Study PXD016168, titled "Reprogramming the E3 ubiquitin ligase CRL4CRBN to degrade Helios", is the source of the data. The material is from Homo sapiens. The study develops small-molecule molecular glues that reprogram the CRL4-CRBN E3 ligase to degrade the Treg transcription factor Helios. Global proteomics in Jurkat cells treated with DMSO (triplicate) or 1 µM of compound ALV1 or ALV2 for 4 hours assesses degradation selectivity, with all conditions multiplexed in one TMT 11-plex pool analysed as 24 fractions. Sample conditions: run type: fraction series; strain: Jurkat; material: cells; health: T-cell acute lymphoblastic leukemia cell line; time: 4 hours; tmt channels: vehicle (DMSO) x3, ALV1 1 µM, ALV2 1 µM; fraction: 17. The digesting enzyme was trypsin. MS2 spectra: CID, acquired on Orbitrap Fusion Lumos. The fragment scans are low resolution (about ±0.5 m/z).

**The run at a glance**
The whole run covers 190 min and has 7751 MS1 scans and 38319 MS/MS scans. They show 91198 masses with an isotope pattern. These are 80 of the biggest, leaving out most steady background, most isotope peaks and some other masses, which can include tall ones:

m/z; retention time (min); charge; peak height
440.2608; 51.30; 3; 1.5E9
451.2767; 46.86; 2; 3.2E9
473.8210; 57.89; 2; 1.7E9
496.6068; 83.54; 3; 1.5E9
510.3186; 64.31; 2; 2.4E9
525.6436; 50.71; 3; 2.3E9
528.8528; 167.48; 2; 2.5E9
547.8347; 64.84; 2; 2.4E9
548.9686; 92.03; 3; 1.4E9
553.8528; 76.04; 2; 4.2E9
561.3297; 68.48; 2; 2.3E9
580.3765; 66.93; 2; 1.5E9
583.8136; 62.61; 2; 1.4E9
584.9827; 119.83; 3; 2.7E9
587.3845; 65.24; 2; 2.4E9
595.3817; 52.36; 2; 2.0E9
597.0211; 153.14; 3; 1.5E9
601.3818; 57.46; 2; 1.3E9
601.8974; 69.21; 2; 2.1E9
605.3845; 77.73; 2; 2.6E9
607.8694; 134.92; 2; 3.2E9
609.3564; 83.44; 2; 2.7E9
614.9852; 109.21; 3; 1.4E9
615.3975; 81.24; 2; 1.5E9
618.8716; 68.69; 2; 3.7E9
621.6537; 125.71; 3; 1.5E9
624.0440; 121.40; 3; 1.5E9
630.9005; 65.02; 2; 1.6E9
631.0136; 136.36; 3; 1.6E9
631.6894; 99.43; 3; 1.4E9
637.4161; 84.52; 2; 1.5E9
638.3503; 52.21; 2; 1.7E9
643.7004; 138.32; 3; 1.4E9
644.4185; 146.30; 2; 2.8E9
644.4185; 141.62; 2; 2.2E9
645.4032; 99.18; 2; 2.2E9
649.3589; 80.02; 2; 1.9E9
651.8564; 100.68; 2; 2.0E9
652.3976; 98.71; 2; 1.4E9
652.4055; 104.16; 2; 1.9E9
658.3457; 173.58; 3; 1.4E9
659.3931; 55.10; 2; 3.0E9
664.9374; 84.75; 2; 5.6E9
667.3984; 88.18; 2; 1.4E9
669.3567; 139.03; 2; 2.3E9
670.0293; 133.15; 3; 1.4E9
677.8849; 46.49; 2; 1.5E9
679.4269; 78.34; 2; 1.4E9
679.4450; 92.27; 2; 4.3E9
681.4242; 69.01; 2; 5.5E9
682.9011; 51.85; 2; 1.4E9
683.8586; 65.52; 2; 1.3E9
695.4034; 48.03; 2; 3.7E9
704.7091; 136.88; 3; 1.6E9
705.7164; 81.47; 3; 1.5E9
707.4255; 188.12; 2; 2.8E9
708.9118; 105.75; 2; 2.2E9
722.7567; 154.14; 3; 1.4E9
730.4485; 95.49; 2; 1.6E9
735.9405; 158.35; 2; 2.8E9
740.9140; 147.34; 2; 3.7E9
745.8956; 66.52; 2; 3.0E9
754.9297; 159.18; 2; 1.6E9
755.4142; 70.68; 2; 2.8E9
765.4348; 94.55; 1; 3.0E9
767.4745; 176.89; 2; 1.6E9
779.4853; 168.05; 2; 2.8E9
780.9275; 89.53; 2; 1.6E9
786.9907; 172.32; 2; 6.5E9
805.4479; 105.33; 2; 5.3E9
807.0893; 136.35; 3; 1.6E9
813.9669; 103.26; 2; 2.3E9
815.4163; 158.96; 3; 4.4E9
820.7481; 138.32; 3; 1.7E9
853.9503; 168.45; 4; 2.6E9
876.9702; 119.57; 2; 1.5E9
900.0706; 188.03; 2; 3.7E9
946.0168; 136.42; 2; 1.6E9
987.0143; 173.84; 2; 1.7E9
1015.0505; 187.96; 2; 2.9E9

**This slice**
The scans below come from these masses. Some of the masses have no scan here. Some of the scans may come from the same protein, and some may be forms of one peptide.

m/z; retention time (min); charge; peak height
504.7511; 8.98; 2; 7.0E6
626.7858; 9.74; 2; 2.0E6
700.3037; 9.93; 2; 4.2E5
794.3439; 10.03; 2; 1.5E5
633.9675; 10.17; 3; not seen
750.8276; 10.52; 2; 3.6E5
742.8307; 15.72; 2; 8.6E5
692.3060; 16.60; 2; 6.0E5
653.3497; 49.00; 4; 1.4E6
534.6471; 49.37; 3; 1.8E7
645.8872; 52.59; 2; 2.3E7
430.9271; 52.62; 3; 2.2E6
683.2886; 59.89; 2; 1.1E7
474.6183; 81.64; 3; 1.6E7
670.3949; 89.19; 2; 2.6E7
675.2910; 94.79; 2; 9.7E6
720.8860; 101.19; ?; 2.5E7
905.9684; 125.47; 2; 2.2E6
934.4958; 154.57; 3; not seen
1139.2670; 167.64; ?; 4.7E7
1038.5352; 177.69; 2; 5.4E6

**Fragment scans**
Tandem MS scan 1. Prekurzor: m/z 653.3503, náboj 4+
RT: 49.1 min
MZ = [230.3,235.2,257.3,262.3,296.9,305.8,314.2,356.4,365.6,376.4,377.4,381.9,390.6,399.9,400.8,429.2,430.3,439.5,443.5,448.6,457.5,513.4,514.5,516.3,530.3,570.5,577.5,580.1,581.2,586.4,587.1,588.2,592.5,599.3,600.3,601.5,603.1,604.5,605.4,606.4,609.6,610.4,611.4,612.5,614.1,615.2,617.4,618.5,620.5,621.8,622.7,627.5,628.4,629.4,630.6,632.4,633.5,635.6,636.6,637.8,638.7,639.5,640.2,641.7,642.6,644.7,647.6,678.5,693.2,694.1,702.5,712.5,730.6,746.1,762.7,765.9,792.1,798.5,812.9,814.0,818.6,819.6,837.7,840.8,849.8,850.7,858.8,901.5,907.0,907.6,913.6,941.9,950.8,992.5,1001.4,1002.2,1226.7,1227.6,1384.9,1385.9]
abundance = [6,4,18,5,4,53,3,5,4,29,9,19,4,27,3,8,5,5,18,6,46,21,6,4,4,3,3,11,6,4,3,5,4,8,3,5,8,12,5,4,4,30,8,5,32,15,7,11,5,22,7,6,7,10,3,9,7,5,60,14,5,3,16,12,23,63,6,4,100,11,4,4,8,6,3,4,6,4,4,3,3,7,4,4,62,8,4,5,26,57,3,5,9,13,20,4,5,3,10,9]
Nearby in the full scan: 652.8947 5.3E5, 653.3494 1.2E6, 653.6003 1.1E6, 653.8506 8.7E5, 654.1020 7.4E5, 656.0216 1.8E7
Fragment assignments: [(693.2, "b11^2"), (849.8, "b14^2"), (636.6, "b10^2"), (305.8, "y3^2"), (457.5, "y6^2"), (614.1, "y9^2"), (610.4, "y3"), (376.4, "y1"), (399.9, "y5^2"), (907.0, "b15^2"), (513.4, "y2"), (1001.4, "b17^2"), (443.5, "b6^2"), (257.3, "y2^2"), (992.5, "b17-H2O^2 or b17-NH3^2"), (641.7, "b4"), (580.1, "b9^2"), (1384.9, "b11"), (377.4, "y1+i"), (1385.9, "b11+i"), (950.8, "b16^2"), (611.4, "y3+i"), (514.5, "y2+i"), (792.1, "b13^2"), (1226.7, "y9"), (798.5, "y5"), (1227.6, "y9+i"), (913.6, "y6")]
Sequence: [TMT6plex]-GTRPEDSSVLIPTDN[Deamidated]STPHK[TMT6plex] 0.98
Source protein: ASNSD1 upstream open reading frame protein (ASDURF, L0R819) (or a close relative)

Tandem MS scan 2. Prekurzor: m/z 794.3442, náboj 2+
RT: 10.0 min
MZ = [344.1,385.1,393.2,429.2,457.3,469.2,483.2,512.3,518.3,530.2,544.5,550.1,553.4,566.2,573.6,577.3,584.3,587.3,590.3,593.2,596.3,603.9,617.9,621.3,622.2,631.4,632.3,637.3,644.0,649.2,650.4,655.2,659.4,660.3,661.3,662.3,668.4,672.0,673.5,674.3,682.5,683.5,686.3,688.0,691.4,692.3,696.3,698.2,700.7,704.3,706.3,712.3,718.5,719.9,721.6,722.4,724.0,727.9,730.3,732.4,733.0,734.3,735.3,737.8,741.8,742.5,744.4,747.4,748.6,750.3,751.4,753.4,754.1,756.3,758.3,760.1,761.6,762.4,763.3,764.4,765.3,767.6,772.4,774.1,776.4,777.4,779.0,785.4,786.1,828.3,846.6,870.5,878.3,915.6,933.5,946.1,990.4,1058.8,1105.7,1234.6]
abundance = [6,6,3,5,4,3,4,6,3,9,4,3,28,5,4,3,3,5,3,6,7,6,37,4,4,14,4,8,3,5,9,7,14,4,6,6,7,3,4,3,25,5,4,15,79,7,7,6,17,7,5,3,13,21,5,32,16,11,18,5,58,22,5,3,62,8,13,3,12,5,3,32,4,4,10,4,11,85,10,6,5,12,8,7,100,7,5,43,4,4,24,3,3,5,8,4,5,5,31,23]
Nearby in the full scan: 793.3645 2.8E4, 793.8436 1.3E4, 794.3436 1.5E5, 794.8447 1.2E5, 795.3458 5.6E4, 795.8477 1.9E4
Fragment assignments: [(691.4, "b10^2"), (741.8, "b11^2"), (785.4, "parent-H2O^2"), (617.9, "b9^2"), (1105.7, "b8"), (553.4, "b8^2"), (846.6, "b5"), (1234.6, "b9"), (631.4, "b3"), (718.5, "b4"), (530.2, "b2"), (933.5, "b6"), (637.3, "y6-H2O"), (512.3, "b2-H2O"), (915.6, "b6-H2O"), (483.2, "y4"), (632.3, "b3+i"), (393.2, "b1")]
Sequence: [TMT6plex]-YHTSQSGDEM[Oxidation]TS 0.99
Source protein: Heat shock protein HSP 90-beta (HSP90AB1, P08238)

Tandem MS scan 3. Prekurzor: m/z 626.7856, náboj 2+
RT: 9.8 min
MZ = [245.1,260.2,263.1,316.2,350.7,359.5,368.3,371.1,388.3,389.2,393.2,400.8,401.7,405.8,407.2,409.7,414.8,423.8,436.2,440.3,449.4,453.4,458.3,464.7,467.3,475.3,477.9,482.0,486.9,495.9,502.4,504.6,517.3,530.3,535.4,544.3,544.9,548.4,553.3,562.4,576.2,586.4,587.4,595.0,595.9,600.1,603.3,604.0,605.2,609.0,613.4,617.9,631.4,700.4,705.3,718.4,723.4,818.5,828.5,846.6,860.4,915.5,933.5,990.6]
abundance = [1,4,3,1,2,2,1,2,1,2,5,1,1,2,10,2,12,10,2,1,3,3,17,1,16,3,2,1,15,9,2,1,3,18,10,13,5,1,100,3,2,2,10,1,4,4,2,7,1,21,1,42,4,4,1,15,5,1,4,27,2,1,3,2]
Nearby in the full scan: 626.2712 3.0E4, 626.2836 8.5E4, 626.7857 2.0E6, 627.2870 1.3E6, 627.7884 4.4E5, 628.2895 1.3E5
Against scan 2, the neutral mass is about 335.12 Da lighter. Recurring here: scan 2's b1, b2, b3, b4, b5, b6 and b8^2.
Fragment assignments: [(553.3, "b8^2"), (617.9, "parent-H2O^2"), (846.6, "b5"), (530.3, "b2"), (467.3, "b6^2"), (718.4, "b4"), (407.2, "y4"), (423.8, "b5^2"), (535.4, "y5"), (495.9, "b7^2"), (723.4, "y7"), (393.2, "b1"), (700.4, "b4-H2O"), (631.4, "b3"), (828.5, "b5-H2O"), (263.1, "y2"), (517.3, "y5-H2O"), (933.5, "b6"), (389.2, "y4-H2O"), (990.6, "b7")]
Sequence: [TMT6plex]-YHTSQSGDE 0.99
Source protein: Heat shock protein HSP 90-beta (HSP90AB1, P08238)

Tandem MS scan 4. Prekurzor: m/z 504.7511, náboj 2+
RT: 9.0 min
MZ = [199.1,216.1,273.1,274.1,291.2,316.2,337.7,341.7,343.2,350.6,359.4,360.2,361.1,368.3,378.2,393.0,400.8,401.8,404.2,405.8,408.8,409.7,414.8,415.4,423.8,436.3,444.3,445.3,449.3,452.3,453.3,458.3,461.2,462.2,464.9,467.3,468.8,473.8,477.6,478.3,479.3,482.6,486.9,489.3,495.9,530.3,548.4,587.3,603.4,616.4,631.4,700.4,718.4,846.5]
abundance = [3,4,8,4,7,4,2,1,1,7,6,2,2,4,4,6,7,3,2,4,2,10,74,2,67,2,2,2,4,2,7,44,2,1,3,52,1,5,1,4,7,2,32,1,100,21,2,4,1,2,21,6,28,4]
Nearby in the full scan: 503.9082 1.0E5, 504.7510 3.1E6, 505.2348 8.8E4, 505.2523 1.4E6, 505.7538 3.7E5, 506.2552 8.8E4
Compared with scan 3, this peptide measures about 244.07 Da lighter. The peaks in common include that scan's b2, b3, b4, b5, b5^2 and b6^2. Moved by the same mass: that scan's y5 to 291.2 (y3 here), y7 to 479.3 (y5 here).
Fragment assignments: [(495.9, "parent-H2O^2"), (423.8, "b5^2"), (467.3, "b6^2"), (718.4, "b4"), (631.4, "b3"), (530.3, "b2"), (273.1, "y3-H2O"), (479.3, "y5"), (291.2, "y3"), (700.4, "b4-H2O"), (378.2, "y4"), (846.5, "b5"), (360.2, "y4-H2O")]
Sequence: [TMT6plex]-YHTSQSG 0.99
Source protein: Heat shock protein HSP 90-beta (HSP90AB1, P08238)

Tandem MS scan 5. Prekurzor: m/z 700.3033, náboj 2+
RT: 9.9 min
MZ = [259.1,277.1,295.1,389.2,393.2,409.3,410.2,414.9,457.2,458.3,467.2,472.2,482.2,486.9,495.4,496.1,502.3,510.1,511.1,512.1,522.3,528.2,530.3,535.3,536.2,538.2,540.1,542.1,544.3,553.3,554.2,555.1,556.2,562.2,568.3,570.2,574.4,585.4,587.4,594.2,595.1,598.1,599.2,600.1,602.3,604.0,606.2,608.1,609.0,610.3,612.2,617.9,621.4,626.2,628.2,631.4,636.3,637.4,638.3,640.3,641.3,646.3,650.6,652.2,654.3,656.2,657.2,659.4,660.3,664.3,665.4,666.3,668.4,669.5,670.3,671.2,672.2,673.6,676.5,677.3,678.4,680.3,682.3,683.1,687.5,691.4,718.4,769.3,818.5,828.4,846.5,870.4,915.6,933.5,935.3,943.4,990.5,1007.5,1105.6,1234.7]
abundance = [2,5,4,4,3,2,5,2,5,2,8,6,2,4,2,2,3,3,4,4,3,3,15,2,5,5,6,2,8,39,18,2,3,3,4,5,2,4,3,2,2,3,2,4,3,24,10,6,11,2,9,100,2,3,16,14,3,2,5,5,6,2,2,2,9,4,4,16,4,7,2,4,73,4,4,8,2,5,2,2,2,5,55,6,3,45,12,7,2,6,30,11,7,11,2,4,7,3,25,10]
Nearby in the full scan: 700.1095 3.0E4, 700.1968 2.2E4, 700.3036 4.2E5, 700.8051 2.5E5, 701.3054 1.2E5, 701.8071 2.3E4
Relative to scan 2, the neutral mass is about 188.08 Da lighter. The peaks in common include scan 2's b3, b4, b5, b6, b8, b8^2, b9 and b9^2. Shifted by that mass: that scan's y4 to 295.1 (y2 here).
Fragment assignments: [(617.9, "b9^2"), (682.3, "y6"), (691.4, "parent-H2O^2"), (553.3, "b8^2"), (846.5, "b5"), (1105.6, "b8"), (530.3, "b2"), (631.4, "b3"), (718.4, "b4"), (933.5, "b6"), (609.0, "b9-H2O^2"), (870.4, "y8"), (1234.7, "b9"), (467.2, "y4"), (990.5, "b7"), (664.3, "y6-H2O"), (769.3, "y7"), (828.4, "b5-H2O"), (277.1, "y2-H2O"), (410.2, "y3"), (536.2, "y5-H2O"), (295.1, "y2"), (502.3, "a2"), (665.4, "y6-H2O+i")]
Sequence: [TMT6plex]-YHTSQSGDEM[Oxidation] 0.99
Source protein: Heat shock protein HSP 90-beta (HSP90AB1, P08238)

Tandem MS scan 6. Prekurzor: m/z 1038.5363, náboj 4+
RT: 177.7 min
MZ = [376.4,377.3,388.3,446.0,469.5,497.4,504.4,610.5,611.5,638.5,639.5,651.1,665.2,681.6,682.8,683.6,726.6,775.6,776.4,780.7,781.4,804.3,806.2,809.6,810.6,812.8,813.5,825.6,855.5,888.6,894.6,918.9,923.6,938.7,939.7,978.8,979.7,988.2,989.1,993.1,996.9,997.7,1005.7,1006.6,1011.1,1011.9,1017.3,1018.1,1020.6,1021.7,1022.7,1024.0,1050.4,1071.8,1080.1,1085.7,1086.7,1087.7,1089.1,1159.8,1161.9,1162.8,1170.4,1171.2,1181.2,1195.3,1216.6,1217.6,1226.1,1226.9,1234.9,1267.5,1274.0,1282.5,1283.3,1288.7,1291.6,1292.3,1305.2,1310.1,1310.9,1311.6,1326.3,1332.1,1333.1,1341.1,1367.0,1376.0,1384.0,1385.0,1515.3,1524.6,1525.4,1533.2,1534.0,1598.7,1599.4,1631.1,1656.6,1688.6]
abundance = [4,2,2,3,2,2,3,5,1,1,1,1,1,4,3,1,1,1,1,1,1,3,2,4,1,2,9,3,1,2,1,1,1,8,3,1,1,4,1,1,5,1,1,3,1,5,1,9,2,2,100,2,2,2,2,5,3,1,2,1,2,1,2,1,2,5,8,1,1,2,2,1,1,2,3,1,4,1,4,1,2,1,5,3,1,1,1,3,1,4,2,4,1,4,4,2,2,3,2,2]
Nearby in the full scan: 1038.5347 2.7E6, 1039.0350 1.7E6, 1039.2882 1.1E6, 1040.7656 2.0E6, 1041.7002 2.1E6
Fragment assignments: [(1022.7, "y27^3"), (938.7, "b7"), (610.5, "b4"), (1085.7, "b8"), (681.6, "b5"), (809.6, "b6"), (446.0, "y7^2"), (939.7, "b7+i"), (504.4, "y4"), (1086.7, "b8+i"), (497.4, "b3"), (1234.9, "y21^2"), (810.6, "b6+i"), (611.5, "b4+i")]
Sequence: [TMT6plex]-GPLLAQEM[Oxidation]PTVSVLEYALPQRPPQGPEDDRDLSER with an M+2 precursor 0.50 or [TMT6plex]-GPLLAQEM[Oxidation]PTVSVLEYALPQRPPQ[Deamidated]GPEDDRDLSER with an M+1 precursor 0.35 or [TMT6plex]-GPLLAQEM[Oxidation]PTVSVLEYALPQ[Deamidated]RPPQGPEDDRDLSER with an M+1 precursor 0.15
Either deamidation, or the instrument picked a heavier isotope.
Source protein: Protein PAT1 homolog 1 (PATL1, Q86TB9)

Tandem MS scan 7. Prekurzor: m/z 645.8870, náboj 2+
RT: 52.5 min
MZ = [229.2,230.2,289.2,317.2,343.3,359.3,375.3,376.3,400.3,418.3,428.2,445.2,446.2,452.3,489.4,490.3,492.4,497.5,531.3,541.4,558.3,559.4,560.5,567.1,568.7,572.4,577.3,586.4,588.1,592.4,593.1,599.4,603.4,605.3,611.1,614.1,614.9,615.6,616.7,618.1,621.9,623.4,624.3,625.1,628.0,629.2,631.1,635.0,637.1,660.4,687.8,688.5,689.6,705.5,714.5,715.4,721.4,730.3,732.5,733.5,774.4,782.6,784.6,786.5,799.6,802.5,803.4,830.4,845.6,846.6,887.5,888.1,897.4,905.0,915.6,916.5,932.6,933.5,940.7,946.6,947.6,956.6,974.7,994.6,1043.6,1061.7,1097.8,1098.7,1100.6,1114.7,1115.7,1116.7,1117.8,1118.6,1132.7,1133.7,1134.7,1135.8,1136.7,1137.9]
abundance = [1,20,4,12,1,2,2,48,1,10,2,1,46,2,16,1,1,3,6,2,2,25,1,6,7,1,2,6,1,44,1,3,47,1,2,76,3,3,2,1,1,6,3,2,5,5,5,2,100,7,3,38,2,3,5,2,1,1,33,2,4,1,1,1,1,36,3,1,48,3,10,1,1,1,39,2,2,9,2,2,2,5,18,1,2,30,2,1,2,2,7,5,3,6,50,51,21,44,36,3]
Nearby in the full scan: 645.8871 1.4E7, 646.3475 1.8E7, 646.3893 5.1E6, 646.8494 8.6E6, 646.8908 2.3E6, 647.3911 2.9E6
Fragment assignments: [(637.1, "parent-H2O^2"), (376.3, "y1"), (845.6, "y5"), (603.4, "y3"), (446.2, "b2"), (915.6, "b6"), (688.5, "b4"), (802.5, "b5"), (732.5, "y4"), (559.4, "b3"), (974.7, "y6"), (489.4, "y2"), (317.2, "b1"), (418.3, "a2"), (887.5, "a6"), (660.4, "a4"), (586.4, "y3-NH3"), (531.3, "a3"), (956.6, "y6-H2O"), (714.5, "y4-H2O"), (289.2, "a1"), (774.4, "a5"), (803.4, "b5+i"), (846.6, "y5+i"), (733.5, "y4+i"), (428.2, "b2-H2O"), (916.5, "b6+i"), (689.6, "b4+i"), (490.3, "y2+i"), (560.5, "b3+i")]
Sequence: [TMT6plex]-SELENIK[TMT6plex] 0.99
Source protein: Sphingosine-1-phosphate lyase 1 (SGPL1, O95470)

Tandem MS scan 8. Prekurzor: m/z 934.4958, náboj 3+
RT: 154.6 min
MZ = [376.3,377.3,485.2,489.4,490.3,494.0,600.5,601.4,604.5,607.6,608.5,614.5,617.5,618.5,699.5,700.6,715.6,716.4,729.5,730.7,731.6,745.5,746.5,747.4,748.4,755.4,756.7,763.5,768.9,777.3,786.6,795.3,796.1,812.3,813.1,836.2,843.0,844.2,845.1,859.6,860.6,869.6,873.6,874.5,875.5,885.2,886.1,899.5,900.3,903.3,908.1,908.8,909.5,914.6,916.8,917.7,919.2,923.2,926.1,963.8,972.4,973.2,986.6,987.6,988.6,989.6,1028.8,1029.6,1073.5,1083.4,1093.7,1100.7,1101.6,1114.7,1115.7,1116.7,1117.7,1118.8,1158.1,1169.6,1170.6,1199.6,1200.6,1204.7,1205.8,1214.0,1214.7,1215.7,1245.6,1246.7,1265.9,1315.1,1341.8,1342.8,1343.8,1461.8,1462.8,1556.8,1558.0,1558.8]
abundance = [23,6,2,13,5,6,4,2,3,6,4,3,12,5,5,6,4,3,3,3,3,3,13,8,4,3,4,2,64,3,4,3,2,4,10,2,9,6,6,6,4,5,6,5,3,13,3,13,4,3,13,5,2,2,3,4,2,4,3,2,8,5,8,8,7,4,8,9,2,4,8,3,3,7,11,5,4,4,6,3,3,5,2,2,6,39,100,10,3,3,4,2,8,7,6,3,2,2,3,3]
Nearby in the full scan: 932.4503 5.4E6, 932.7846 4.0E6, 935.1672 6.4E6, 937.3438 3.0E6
Fragment assignments: [(1214.0, "b19^2"), (376.3, "y1"), (489.4, "y2"), (746.5, "y4"), (617.5, "y3"), (843.0, "b13^2"), (972.4, "b15^2"), (1028.8, "b16^2"), (986.6, "b7"), (1341.8, "b10"), (1114.7, "b8"), (1342.8, "b10+i"), (377.3, "y1+i"), (859.6, "y5"), (873.6, "b6"), (618.5, "y3+i"), (490.3, "y2+i"), (600.5, "y3-NH3"), (860.6, "y5+i"), (729.5, "y4-NH3"), (614.5, "b4"), (1100.7, "y7-NH3"), (745.5, "b5"), (1556.8, "b12"), (601.4, "y3-NH3+i")]
Sequence: [TMT6plex]-PASEMQLQVQSQQEELEQLK[TMT6plex] 0.99
Source protein: TBC1 domain family member 2B (TBC1D2B, Q9UPU7)

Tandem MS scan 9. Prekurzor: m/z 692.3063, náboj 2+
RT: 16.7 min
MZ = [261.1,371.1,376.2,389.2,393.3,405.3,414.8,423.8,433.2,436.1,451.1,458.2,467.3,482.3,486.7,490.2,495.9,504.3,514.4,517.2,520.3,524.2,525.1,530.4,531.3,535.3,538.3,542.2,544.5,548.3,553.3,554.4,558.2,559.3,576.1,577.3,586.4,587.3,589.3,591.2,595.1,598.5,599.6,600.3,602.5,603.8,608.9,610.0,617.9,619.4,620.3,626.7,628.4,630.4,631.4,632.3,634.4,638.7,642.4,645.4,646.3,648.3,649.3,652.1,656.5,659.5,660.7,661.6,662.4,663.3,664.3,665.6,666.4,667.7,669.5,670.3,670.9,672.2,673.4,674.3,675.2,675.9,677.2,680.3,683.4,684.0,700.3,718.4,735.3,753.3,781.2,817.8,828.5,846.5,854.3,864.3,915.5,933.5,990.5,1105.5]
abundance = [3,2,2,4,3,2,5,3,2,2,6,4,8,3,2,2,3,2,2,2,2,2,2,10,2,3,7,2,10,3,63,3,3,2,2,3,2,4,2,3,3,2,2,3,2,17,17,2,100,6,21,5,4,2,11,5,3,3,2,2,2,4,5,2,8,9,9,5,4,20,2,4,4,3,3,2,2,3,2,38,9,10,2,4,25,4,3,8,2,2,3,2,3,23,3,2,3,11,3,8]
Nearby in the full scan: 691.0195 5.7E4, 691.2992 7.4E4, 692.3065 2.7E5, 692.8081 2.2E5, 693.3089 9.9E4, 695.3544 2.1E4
Relative to scan 5, the neutral mass is about 15.99 Da lighter. Shared peaks include scan 5's b3, b4, b5, b6, b7, b8, b8^2 and b9^2. Moved by the same mass: scan 5's y4 to 451.1, y6 to 666.4, y7 to 753.3, y8 to 854.3.
Fragment assignments: [(617.9, "b9^2"), (553.3, "b8^2"), (683.4, "parent-H2O^2"), (846.5, "b5"), (608.9, "b9-H2O^2"), (631.4, "b3"), (933.5, "b6"), (530.4, "b2"), (544.5, "b8-H2O^2"), (1105.5, "b8"), (718.4, "b4"), (538.3, "y5"), (451.1, "y4"), (632.3, "b3+i"), (648.3, "y6-H2O"), (666.4, "y6"), (990.5, "b7"), (261.1, "y2-H2O"), (854.3, "y8"), (915.5, "b6-H2O"), (828.5, "b5-H2O"), (393.3, "b1"), (753.3, "y7"), (531.3, "b2+i")]
Sequence: [TMT6plex]-YHTSQSGDEM 0.99
Source protein: Heat shock protein HSP 90-beta (HSP90AB1, P08238)

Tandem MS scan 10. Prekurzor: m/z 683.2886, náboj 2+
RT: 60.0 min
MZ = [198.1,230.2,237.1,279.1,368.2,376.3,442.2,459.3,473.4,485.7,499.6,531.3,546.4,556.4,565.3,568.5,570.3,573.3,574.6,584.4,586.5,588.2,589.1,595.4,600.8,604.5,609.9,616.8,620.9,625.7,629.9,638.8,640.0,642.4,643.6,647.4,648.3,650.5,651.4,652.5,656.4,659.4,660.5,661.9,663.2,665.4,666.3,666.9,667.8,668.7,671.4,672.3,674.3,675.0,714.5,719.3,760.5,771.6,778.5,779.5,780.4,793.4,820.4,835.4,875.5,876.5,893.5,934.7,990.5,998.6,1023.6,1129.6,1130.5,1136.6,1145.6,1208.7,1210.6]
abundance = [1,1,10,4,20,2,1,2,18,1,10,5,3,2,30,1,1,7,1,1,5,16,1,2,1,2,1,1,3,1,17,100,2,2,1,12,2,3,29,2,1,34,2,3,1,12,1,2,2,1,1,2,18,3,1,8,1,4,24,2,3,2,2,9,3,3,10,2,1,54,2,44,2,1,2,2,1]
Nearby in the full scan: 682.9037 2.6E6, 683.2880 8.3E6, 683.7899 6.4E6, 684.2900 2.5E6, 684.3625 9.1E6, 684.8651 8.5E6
Fragment assignments: [(998.6, "b7"), (1129.6, "b8"), (778.5, "b5"), (368.2, "y3"), (674.3, "parent-H2O^2"), (588.2, "y5"), (647.4, "b4"), (237.1, "y2"), (835.4, "b6"), (719.3, "y6"), (531.3, "y4"), (546.4, "b3"), (820.4, "y7"), (1130.5, "b8+i"), (648.3, "b4+i"), (779.5, "b5+i"), (589.1, "y5+i")]
Sequence: [TMT6plex]-DNSTMGYMM[Oxidation]A 0.95
Source protein: Heat shock protein HSP 90-beta (HSP90AB1, P08238) (or a close relative)

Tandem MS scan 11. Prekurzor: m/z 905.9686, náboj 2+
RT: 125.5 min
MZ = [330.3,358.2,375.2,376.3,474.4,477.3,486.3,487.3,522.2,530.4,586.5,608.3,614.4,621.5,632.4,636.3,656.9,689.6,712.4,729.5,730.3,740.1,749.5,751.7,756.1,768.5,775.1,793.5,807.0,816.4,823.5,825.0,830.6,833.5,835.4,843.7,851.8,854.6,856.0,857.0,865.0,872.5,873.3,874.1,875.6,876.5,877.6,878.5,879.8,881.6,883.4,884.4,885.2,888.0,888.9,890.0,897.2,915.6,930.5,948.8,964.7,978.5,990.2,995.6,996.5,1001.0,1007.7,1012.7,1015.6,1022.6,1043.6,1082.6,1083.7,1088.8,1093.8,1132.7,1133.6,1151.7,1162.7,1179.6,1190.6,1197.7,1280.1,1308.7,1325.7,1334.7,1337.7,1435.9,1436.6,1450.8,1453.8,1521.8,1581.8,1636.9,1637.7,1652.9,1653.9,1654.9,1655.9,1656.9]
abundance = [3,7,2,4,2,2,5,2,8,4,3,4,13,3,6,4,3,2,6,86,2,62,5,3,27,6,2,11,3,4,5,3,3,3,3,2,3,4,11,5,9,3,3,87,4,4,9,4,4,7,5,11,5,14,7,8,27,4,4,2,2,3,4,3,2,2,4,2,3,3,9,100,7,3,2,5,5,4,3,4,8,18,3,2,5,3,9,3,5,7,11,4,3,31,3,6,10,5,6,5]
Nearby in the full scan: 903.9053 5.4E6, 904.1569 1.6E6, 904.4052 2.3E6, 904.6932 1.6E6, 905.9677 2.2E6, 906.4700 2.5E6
Fragment assignments: [(1082.6, "y9"), (729.5, "b4"), (1636.9, "b12"), (897.2, "parent-H2O^2"), (1197.7, "y10"), (614.4, "b3"), (1453.8, "y12"), (1043.6, "b7"), (1337.7, "b9"), (1190.6, "b8"), (1450.8, "b10"), (358.2, "b1"), (881.6, "y7"), (1083.7, "y9+i"), (712.4, "b4-NH3"), (768.5, "y6"), (486.3, "b2"), (1325.7, "y11"), (930.5, "b6"), (1179.6, "y10-H2O"), (816.4, "b5"), (1521.8, "b11"), (1637.7, "b12+i"), (586.5, "a3"), (1435.9, "y12-H2O"), (621.5, "y5"), (1015.6, "a7"), (995.6, "y8"), (1162.7, "a8"), (330.3, "a1"), (474.4, "y4"), (730.3, "b4+i"), (1308.7, "y11-NH3"), (487.3, "b2+i")]
Sequence: [TMT6plex]-QQQN[Deamidated]SNIFFLADR 0.99
Source protein: ASNSD1 upstream open reading frame protein (ASDURF, L0R819)

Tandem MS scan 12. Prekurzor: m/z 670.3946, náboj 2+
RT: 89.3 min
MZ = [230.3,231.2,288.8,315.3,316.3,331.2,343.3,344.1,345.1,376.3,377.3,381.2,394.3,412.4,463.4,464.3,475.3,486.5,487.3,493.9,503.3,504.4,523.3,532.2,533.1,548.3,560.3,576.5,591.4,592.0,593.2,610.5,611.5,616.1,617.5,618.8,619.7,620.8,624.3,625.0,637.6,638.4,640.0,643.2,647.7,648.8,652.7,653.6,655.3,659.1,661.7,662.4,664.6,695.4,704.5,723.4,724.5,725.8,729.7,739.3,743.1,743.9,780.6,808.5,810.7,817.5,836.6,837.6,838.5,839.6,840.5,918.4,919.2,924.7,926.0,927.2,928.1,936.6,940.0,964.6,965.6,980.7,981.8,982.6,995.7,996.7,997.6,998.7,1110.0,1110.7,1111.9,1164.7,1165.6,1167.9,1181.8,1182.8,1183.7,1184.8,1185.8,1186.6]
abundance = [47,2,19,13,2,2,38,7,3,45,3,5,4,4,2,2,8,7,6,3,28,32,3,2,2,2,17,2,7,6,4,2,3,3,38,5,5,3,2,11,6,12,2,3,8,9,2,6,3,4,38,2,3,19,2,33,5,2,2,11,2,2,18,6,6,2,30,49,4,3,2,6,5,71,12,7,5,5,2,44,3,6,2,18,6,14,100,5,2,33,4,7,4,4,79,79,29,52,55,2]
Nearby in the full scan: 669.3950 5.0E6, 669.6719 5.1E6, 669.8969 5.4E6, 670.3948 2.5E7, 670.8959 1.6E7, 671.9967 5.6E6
Fragment assignments: [(997.6, "y6"), (837.6, "y5"), (376.3, "y1"), (964.6, "b6"), (617.5, "y3"), (343.3, "b1"), (661.7, "parent-H2O^2"), (723.4, "b4"), (504.4, "y2"), (836.6, "b5"), (503.3, "b2"), (695.4, "a4"), (780.6, "y4"), (560.3, "b3"), (315.3, "a1"), (475.3, "a2"), (980.7, "y6-NH3"), (808.5, "a5"), (998.7, "y6+i"), (724.5, "b4+i"), (838.5, "y5+i"), (377.3, "y1+i"), (965.6, "b6+i"), (981.8, "y6-NH3+i")]
Sequence: [TMT6plex]-LC[Carbamidomethyl]GYLQK[TMT6plex] 0.99
Source protein: TBC1 domain family member 2B (TBC1D2B, Q9UPU7)

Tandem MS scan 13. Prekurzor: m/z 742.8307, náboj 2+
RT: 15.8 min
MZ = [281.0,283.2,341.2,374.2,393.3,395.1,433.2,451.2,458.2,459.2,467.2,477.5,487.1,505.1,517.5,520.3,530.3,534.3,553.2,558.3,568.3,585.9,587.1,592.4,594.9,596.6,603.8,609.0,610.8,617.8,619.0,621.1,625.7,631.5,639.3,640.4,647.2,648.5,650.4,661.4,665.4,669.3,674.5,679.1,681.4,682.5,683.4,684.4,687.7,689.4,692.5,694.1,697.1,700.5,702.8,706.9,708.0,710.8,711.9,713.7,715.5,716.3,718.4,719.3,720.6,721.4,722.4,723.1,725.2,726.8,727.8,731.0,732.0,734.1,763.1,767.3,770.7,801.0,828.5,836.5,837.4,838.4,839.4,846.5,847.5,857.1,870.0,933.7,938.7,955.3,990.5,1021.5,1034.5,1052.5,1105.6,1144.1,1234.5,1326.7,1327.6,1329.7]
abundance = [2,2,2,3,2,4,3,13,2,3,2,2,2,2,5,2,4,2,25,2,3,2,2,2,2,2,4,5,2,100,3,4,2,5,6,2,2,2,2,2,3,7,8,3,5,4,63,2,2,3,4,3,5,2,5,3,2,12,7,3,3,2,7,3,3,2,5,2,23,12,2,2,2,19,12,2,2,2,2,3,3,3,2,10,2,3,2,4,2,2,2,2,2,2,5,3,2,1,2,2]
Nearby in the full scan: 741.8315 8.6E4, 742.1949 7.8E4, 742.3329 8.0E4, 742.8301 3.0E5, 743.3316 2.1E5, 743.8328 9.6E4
Compared with scan 9, the neutral mass is about 101.05 Da heavier. The peaks in common include that scan's b3, b4, b5, b6, b7, b8, b8^2 and b9^2. Shifted by that mass: that scan's y5 to 639.3 (y6 here), y6 to 767.3 (y7 here).
Fragment assignments: [(617.8, "b9^2"), (683.4, "b10^2"), (553.2, "b8^2"), (734.1, "parent-H2O^2"), (846.5, "b5"), (674.5, "b10-H2O^2"), (718.4, "b4"), (639.3, "y6"), (631.5, "b3"), (1105.6, "b8"), (933.7, "b6"), (836.5, "y8-H2O"), (719.3, "b4+i"), (767.3, "y7"), (990.5, "b7"), (640.4, "y6+i"), (847.5, "b5+i")]
Sequence: [TMT6plex]-YHTSQSGDEMT 0.99
Source protein: Heat shock protein HSP 90-beta (HSP90AB1, P08238)

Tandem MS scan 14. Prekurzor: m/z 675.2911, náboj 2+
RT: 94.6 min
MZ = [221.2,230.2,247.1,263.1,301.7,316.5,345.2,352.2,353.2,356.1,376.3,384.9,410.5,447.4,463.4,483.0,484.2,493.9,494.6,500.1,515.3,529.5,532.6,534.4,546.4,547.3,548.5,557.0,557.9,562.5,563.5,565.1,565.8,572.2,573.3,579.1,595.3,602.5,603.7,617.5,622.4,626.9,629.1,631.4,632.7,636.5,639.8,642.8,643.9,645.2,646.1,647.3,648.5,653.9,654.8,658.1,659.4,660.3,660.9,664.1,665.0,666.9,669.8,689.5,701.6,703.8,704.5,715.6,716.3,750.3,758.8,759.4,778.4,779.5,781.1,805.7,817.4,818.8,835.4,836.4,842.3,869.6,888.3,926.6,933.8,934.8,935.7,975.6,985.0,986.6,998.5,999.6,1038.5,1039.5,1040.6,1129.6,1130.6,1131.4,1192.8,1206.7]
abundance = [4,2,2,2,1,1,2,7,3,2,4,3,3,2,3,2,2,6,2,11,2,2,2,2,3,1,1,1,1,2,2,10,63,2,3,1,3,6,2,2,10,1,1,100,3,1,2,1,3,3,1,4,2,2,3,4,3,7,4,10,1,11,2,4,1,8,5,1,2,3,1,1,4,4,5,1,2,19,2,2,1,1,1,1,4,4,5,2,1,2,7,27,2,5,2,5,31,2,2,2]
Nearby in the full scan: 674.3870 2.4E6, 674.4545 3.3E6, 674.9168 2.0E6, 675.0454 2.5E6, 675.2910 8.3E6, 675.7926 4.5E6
Against scan 10, the neutral mass is about 15.99 Da lighter. The peaks in common include that scan's b3, b4, b5, b6, b7 and b8. Moved by the same mass: scan 10's y2 to 221.2, y3 to 352.2.
Fragment assignments: [(998.5, "b7"), (352.2, "y3"), (1129.6, "b8"), (778.4, "b5"), (221.2, "y2"), (647.3, "b4"), (546.4, "b3"), (835.4, "b6"), (817.4, "b6-H2O"), (345.2, "b1"), (648.5, "b4+i"), (547.3, "b3+i")]
Sequence: [TMT6plex]-DNSTMGYMMA 0.90
Source protein: Heat shock protein HSP 90-beta (HSP90AB1, P08238) (or a close relative)

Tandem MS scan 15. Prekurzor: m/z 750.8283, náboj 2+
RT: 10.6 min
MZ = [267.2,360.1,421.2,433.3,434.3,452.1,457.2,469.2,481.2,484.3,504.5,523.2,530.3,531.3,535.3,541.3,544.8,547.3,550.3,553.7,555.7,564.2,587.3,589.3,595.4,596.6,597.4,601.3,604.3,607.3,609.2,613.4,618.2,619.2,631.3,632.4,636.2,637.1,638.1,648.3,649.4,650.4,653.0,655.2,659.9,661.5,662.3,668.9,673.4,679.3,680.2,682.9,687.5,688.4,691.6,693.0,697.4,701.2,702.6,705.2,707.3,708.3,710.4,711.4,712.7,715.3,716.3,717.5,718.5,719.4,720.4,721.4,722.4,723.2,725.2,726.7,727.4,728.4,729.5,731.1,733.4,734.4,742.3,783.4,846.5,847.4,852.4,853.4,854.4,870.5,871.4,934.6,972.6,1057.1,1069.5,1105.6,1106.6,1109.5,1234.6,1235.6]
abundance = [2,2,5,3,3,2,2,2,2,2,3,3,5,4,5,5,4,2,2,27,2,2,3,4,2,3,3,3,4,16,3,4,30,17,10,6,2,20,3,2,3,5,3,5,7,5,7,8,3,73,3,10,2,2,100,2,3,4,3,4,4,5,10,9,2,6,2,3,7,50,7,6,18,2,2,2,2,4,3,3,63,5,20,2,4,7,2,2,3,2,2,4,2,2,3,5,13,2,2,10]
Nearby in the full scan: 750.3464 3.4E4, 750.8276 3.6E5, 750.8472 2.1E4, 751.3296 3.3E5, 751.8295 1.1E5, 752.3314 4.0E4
Compared with scan 13, this peptide measures about 16.00 Da heavier. Shared peaks include that scan's b3, b4, b5, b8 and b9^2. Shifted by that mass, divided by the ion's charge: scan 13's b10^2 to 691.6, y6 to 655.2.
Fragment assignments: [(691.6, "b10^2"), (618.2, "b9^2"), (637.1, "y6-H2O"), (631.3, "b3"), (718.5, "b4"), (655.2, "y6"), (1105.6, "b8"), (530.3, "b2"), (846.5, "b5"), (613.4, "b3-H2O"), (638.1, "y6-H2O+i"), (972.6, "b7-H2O"), (1234.6, "b9"), (267.2, "y2")]
Sequence: [TMT6plex]-YHTSQSGDEM[Oxidation]T 0.99
Source protein: Heat shock protein HSP 90-beta (HSP90AB1, P08238)

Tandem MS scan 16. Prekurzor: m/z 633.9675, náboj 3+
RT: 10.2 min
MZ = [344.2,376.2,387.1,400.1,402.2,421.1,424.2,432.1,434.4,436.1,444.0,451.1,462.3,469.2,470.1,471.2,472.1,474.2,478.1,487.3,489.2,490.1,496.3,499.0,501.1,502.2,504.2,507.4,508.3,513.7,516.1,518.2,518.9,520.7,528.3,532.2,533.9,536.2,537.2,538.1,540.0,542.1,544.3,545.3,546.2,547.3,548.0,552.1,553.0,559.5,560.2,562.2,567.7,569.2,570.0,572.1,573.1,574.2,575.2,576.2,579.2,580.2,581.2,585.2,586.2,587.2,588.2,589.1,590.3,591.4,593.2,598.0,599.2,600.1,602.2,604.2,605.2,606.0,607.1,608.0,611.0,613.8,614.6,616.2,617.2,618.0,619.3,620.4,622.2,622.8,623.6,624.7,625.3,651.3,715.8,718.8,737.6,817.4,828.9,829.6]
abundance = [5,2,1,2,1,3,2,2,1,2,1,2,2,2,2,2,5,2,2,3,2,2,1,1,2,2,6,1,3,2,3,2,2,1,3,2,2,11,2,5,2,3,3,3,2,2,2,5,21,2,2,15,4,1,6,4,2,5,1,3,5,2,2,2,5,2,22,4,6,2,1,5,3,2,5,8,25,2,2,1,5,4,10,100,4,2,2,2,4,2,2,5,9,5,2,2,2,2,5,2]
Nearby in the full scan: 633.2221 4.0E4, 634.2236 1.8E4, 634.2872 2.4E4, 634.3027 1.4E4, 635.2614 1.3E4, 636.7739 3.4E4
Fragment assignments: nothing assigned
Sequence: no peptide assigned

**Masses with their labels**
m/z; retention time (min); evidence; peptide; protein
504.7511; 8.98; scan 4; [TMT6plex]-YHTSQSG; HSP90AB1
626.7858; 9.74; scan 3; [TMT6plex]-YHTSQSGDE; HSP90AB1
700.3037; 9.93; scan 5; [TMT6plex]-YHTSQSGDEM[Oxidation]; HSP90AB1
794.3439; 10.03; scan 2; [TMT6plex]-YHTSQSGDEM[Oxidation]TS; HSP90AB1
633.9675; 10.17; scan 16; unknown; -
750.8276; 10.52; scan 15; [TMT6plex]-YHTSQSGDEM[Oxidation]T; HSP90AB1
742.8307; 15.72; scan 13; [TMT6plex]-YHTSQSGDEMT; HSP90AB1
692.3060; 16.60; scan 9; [TMT6plex]-YHTSQSGDEM; HSP90AB1
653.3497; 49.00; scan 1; [TMT6plex]-GTRPEDSSVLIPTDN[Deamidated]STPHK[TMT6plex]; ASDURF (or a close relative)
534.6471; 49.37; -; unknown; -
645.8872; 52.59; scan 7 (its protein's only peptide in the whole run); [TMT6plex]-SELENIK[TMT6plex]; SGPL1 (rests on one peptide)
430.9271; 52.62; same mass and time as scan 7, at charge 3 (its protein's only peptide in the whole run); [TMT6plex]-SELENIK[TMT6plex]; SGPL1 (rests on one peptide)
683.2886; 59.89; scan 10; [TMT6plex]-DNSTMGYMM[Oxidation]A; HSP90AB1 (or a close relative)
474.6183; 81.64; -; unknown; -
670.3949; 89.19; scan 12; [TMT6plex]-LC[Carbamidomethyl]GYLQK[TMT6plex]; TBC1D2B
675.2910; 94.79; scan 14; [TMT6plex]-DNSTMGYMMA; HSP90AB1 (or a close relative)
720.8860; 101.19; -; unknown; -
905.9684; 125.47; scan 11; [TMT6plex]-QQQN[Deamidated]SNIFFLADR; ASDURF
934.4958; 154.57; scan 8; [TMT6plex]-PASEMQLQVQSQQEELEQLK[TMT6plex]; TBC1D2B
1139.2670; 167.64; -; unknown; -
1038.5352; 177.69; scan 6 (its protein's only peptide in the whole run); [TMT6plex]-GPLLAQEM[Oxidation]PTVSVLEYALPQRPPQGPEDDRDLSER with an M+2 precursor (uncertain); PATL1 (rests on one peptide)

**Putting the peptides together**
- Scans 1 and 11: 2 peptides of ASNSD1 upstream open reading frame protein (ASDURF, L0R819). These scans cover residues 5-24 and 53-65 of its 96 residues. 1 of the peptides could also come from a close relative.
- Scans 2, 3, 4, 5, 9, 10, 13, 14 and 15: 6 peptides of Heat shock protein HSP 90-beta (HSP90AB1, P08238). These scans cover residues 457-468 and 613-622 of its 724 residues. 1 of the peptides could also come from a close relative.
- Scans 8 and 12: 2 peptides of TBC1 domain family member 2B (TBC1D2B, Q9UPU7). These scans cover residues 37-43 and 336-355 of its 963 residues.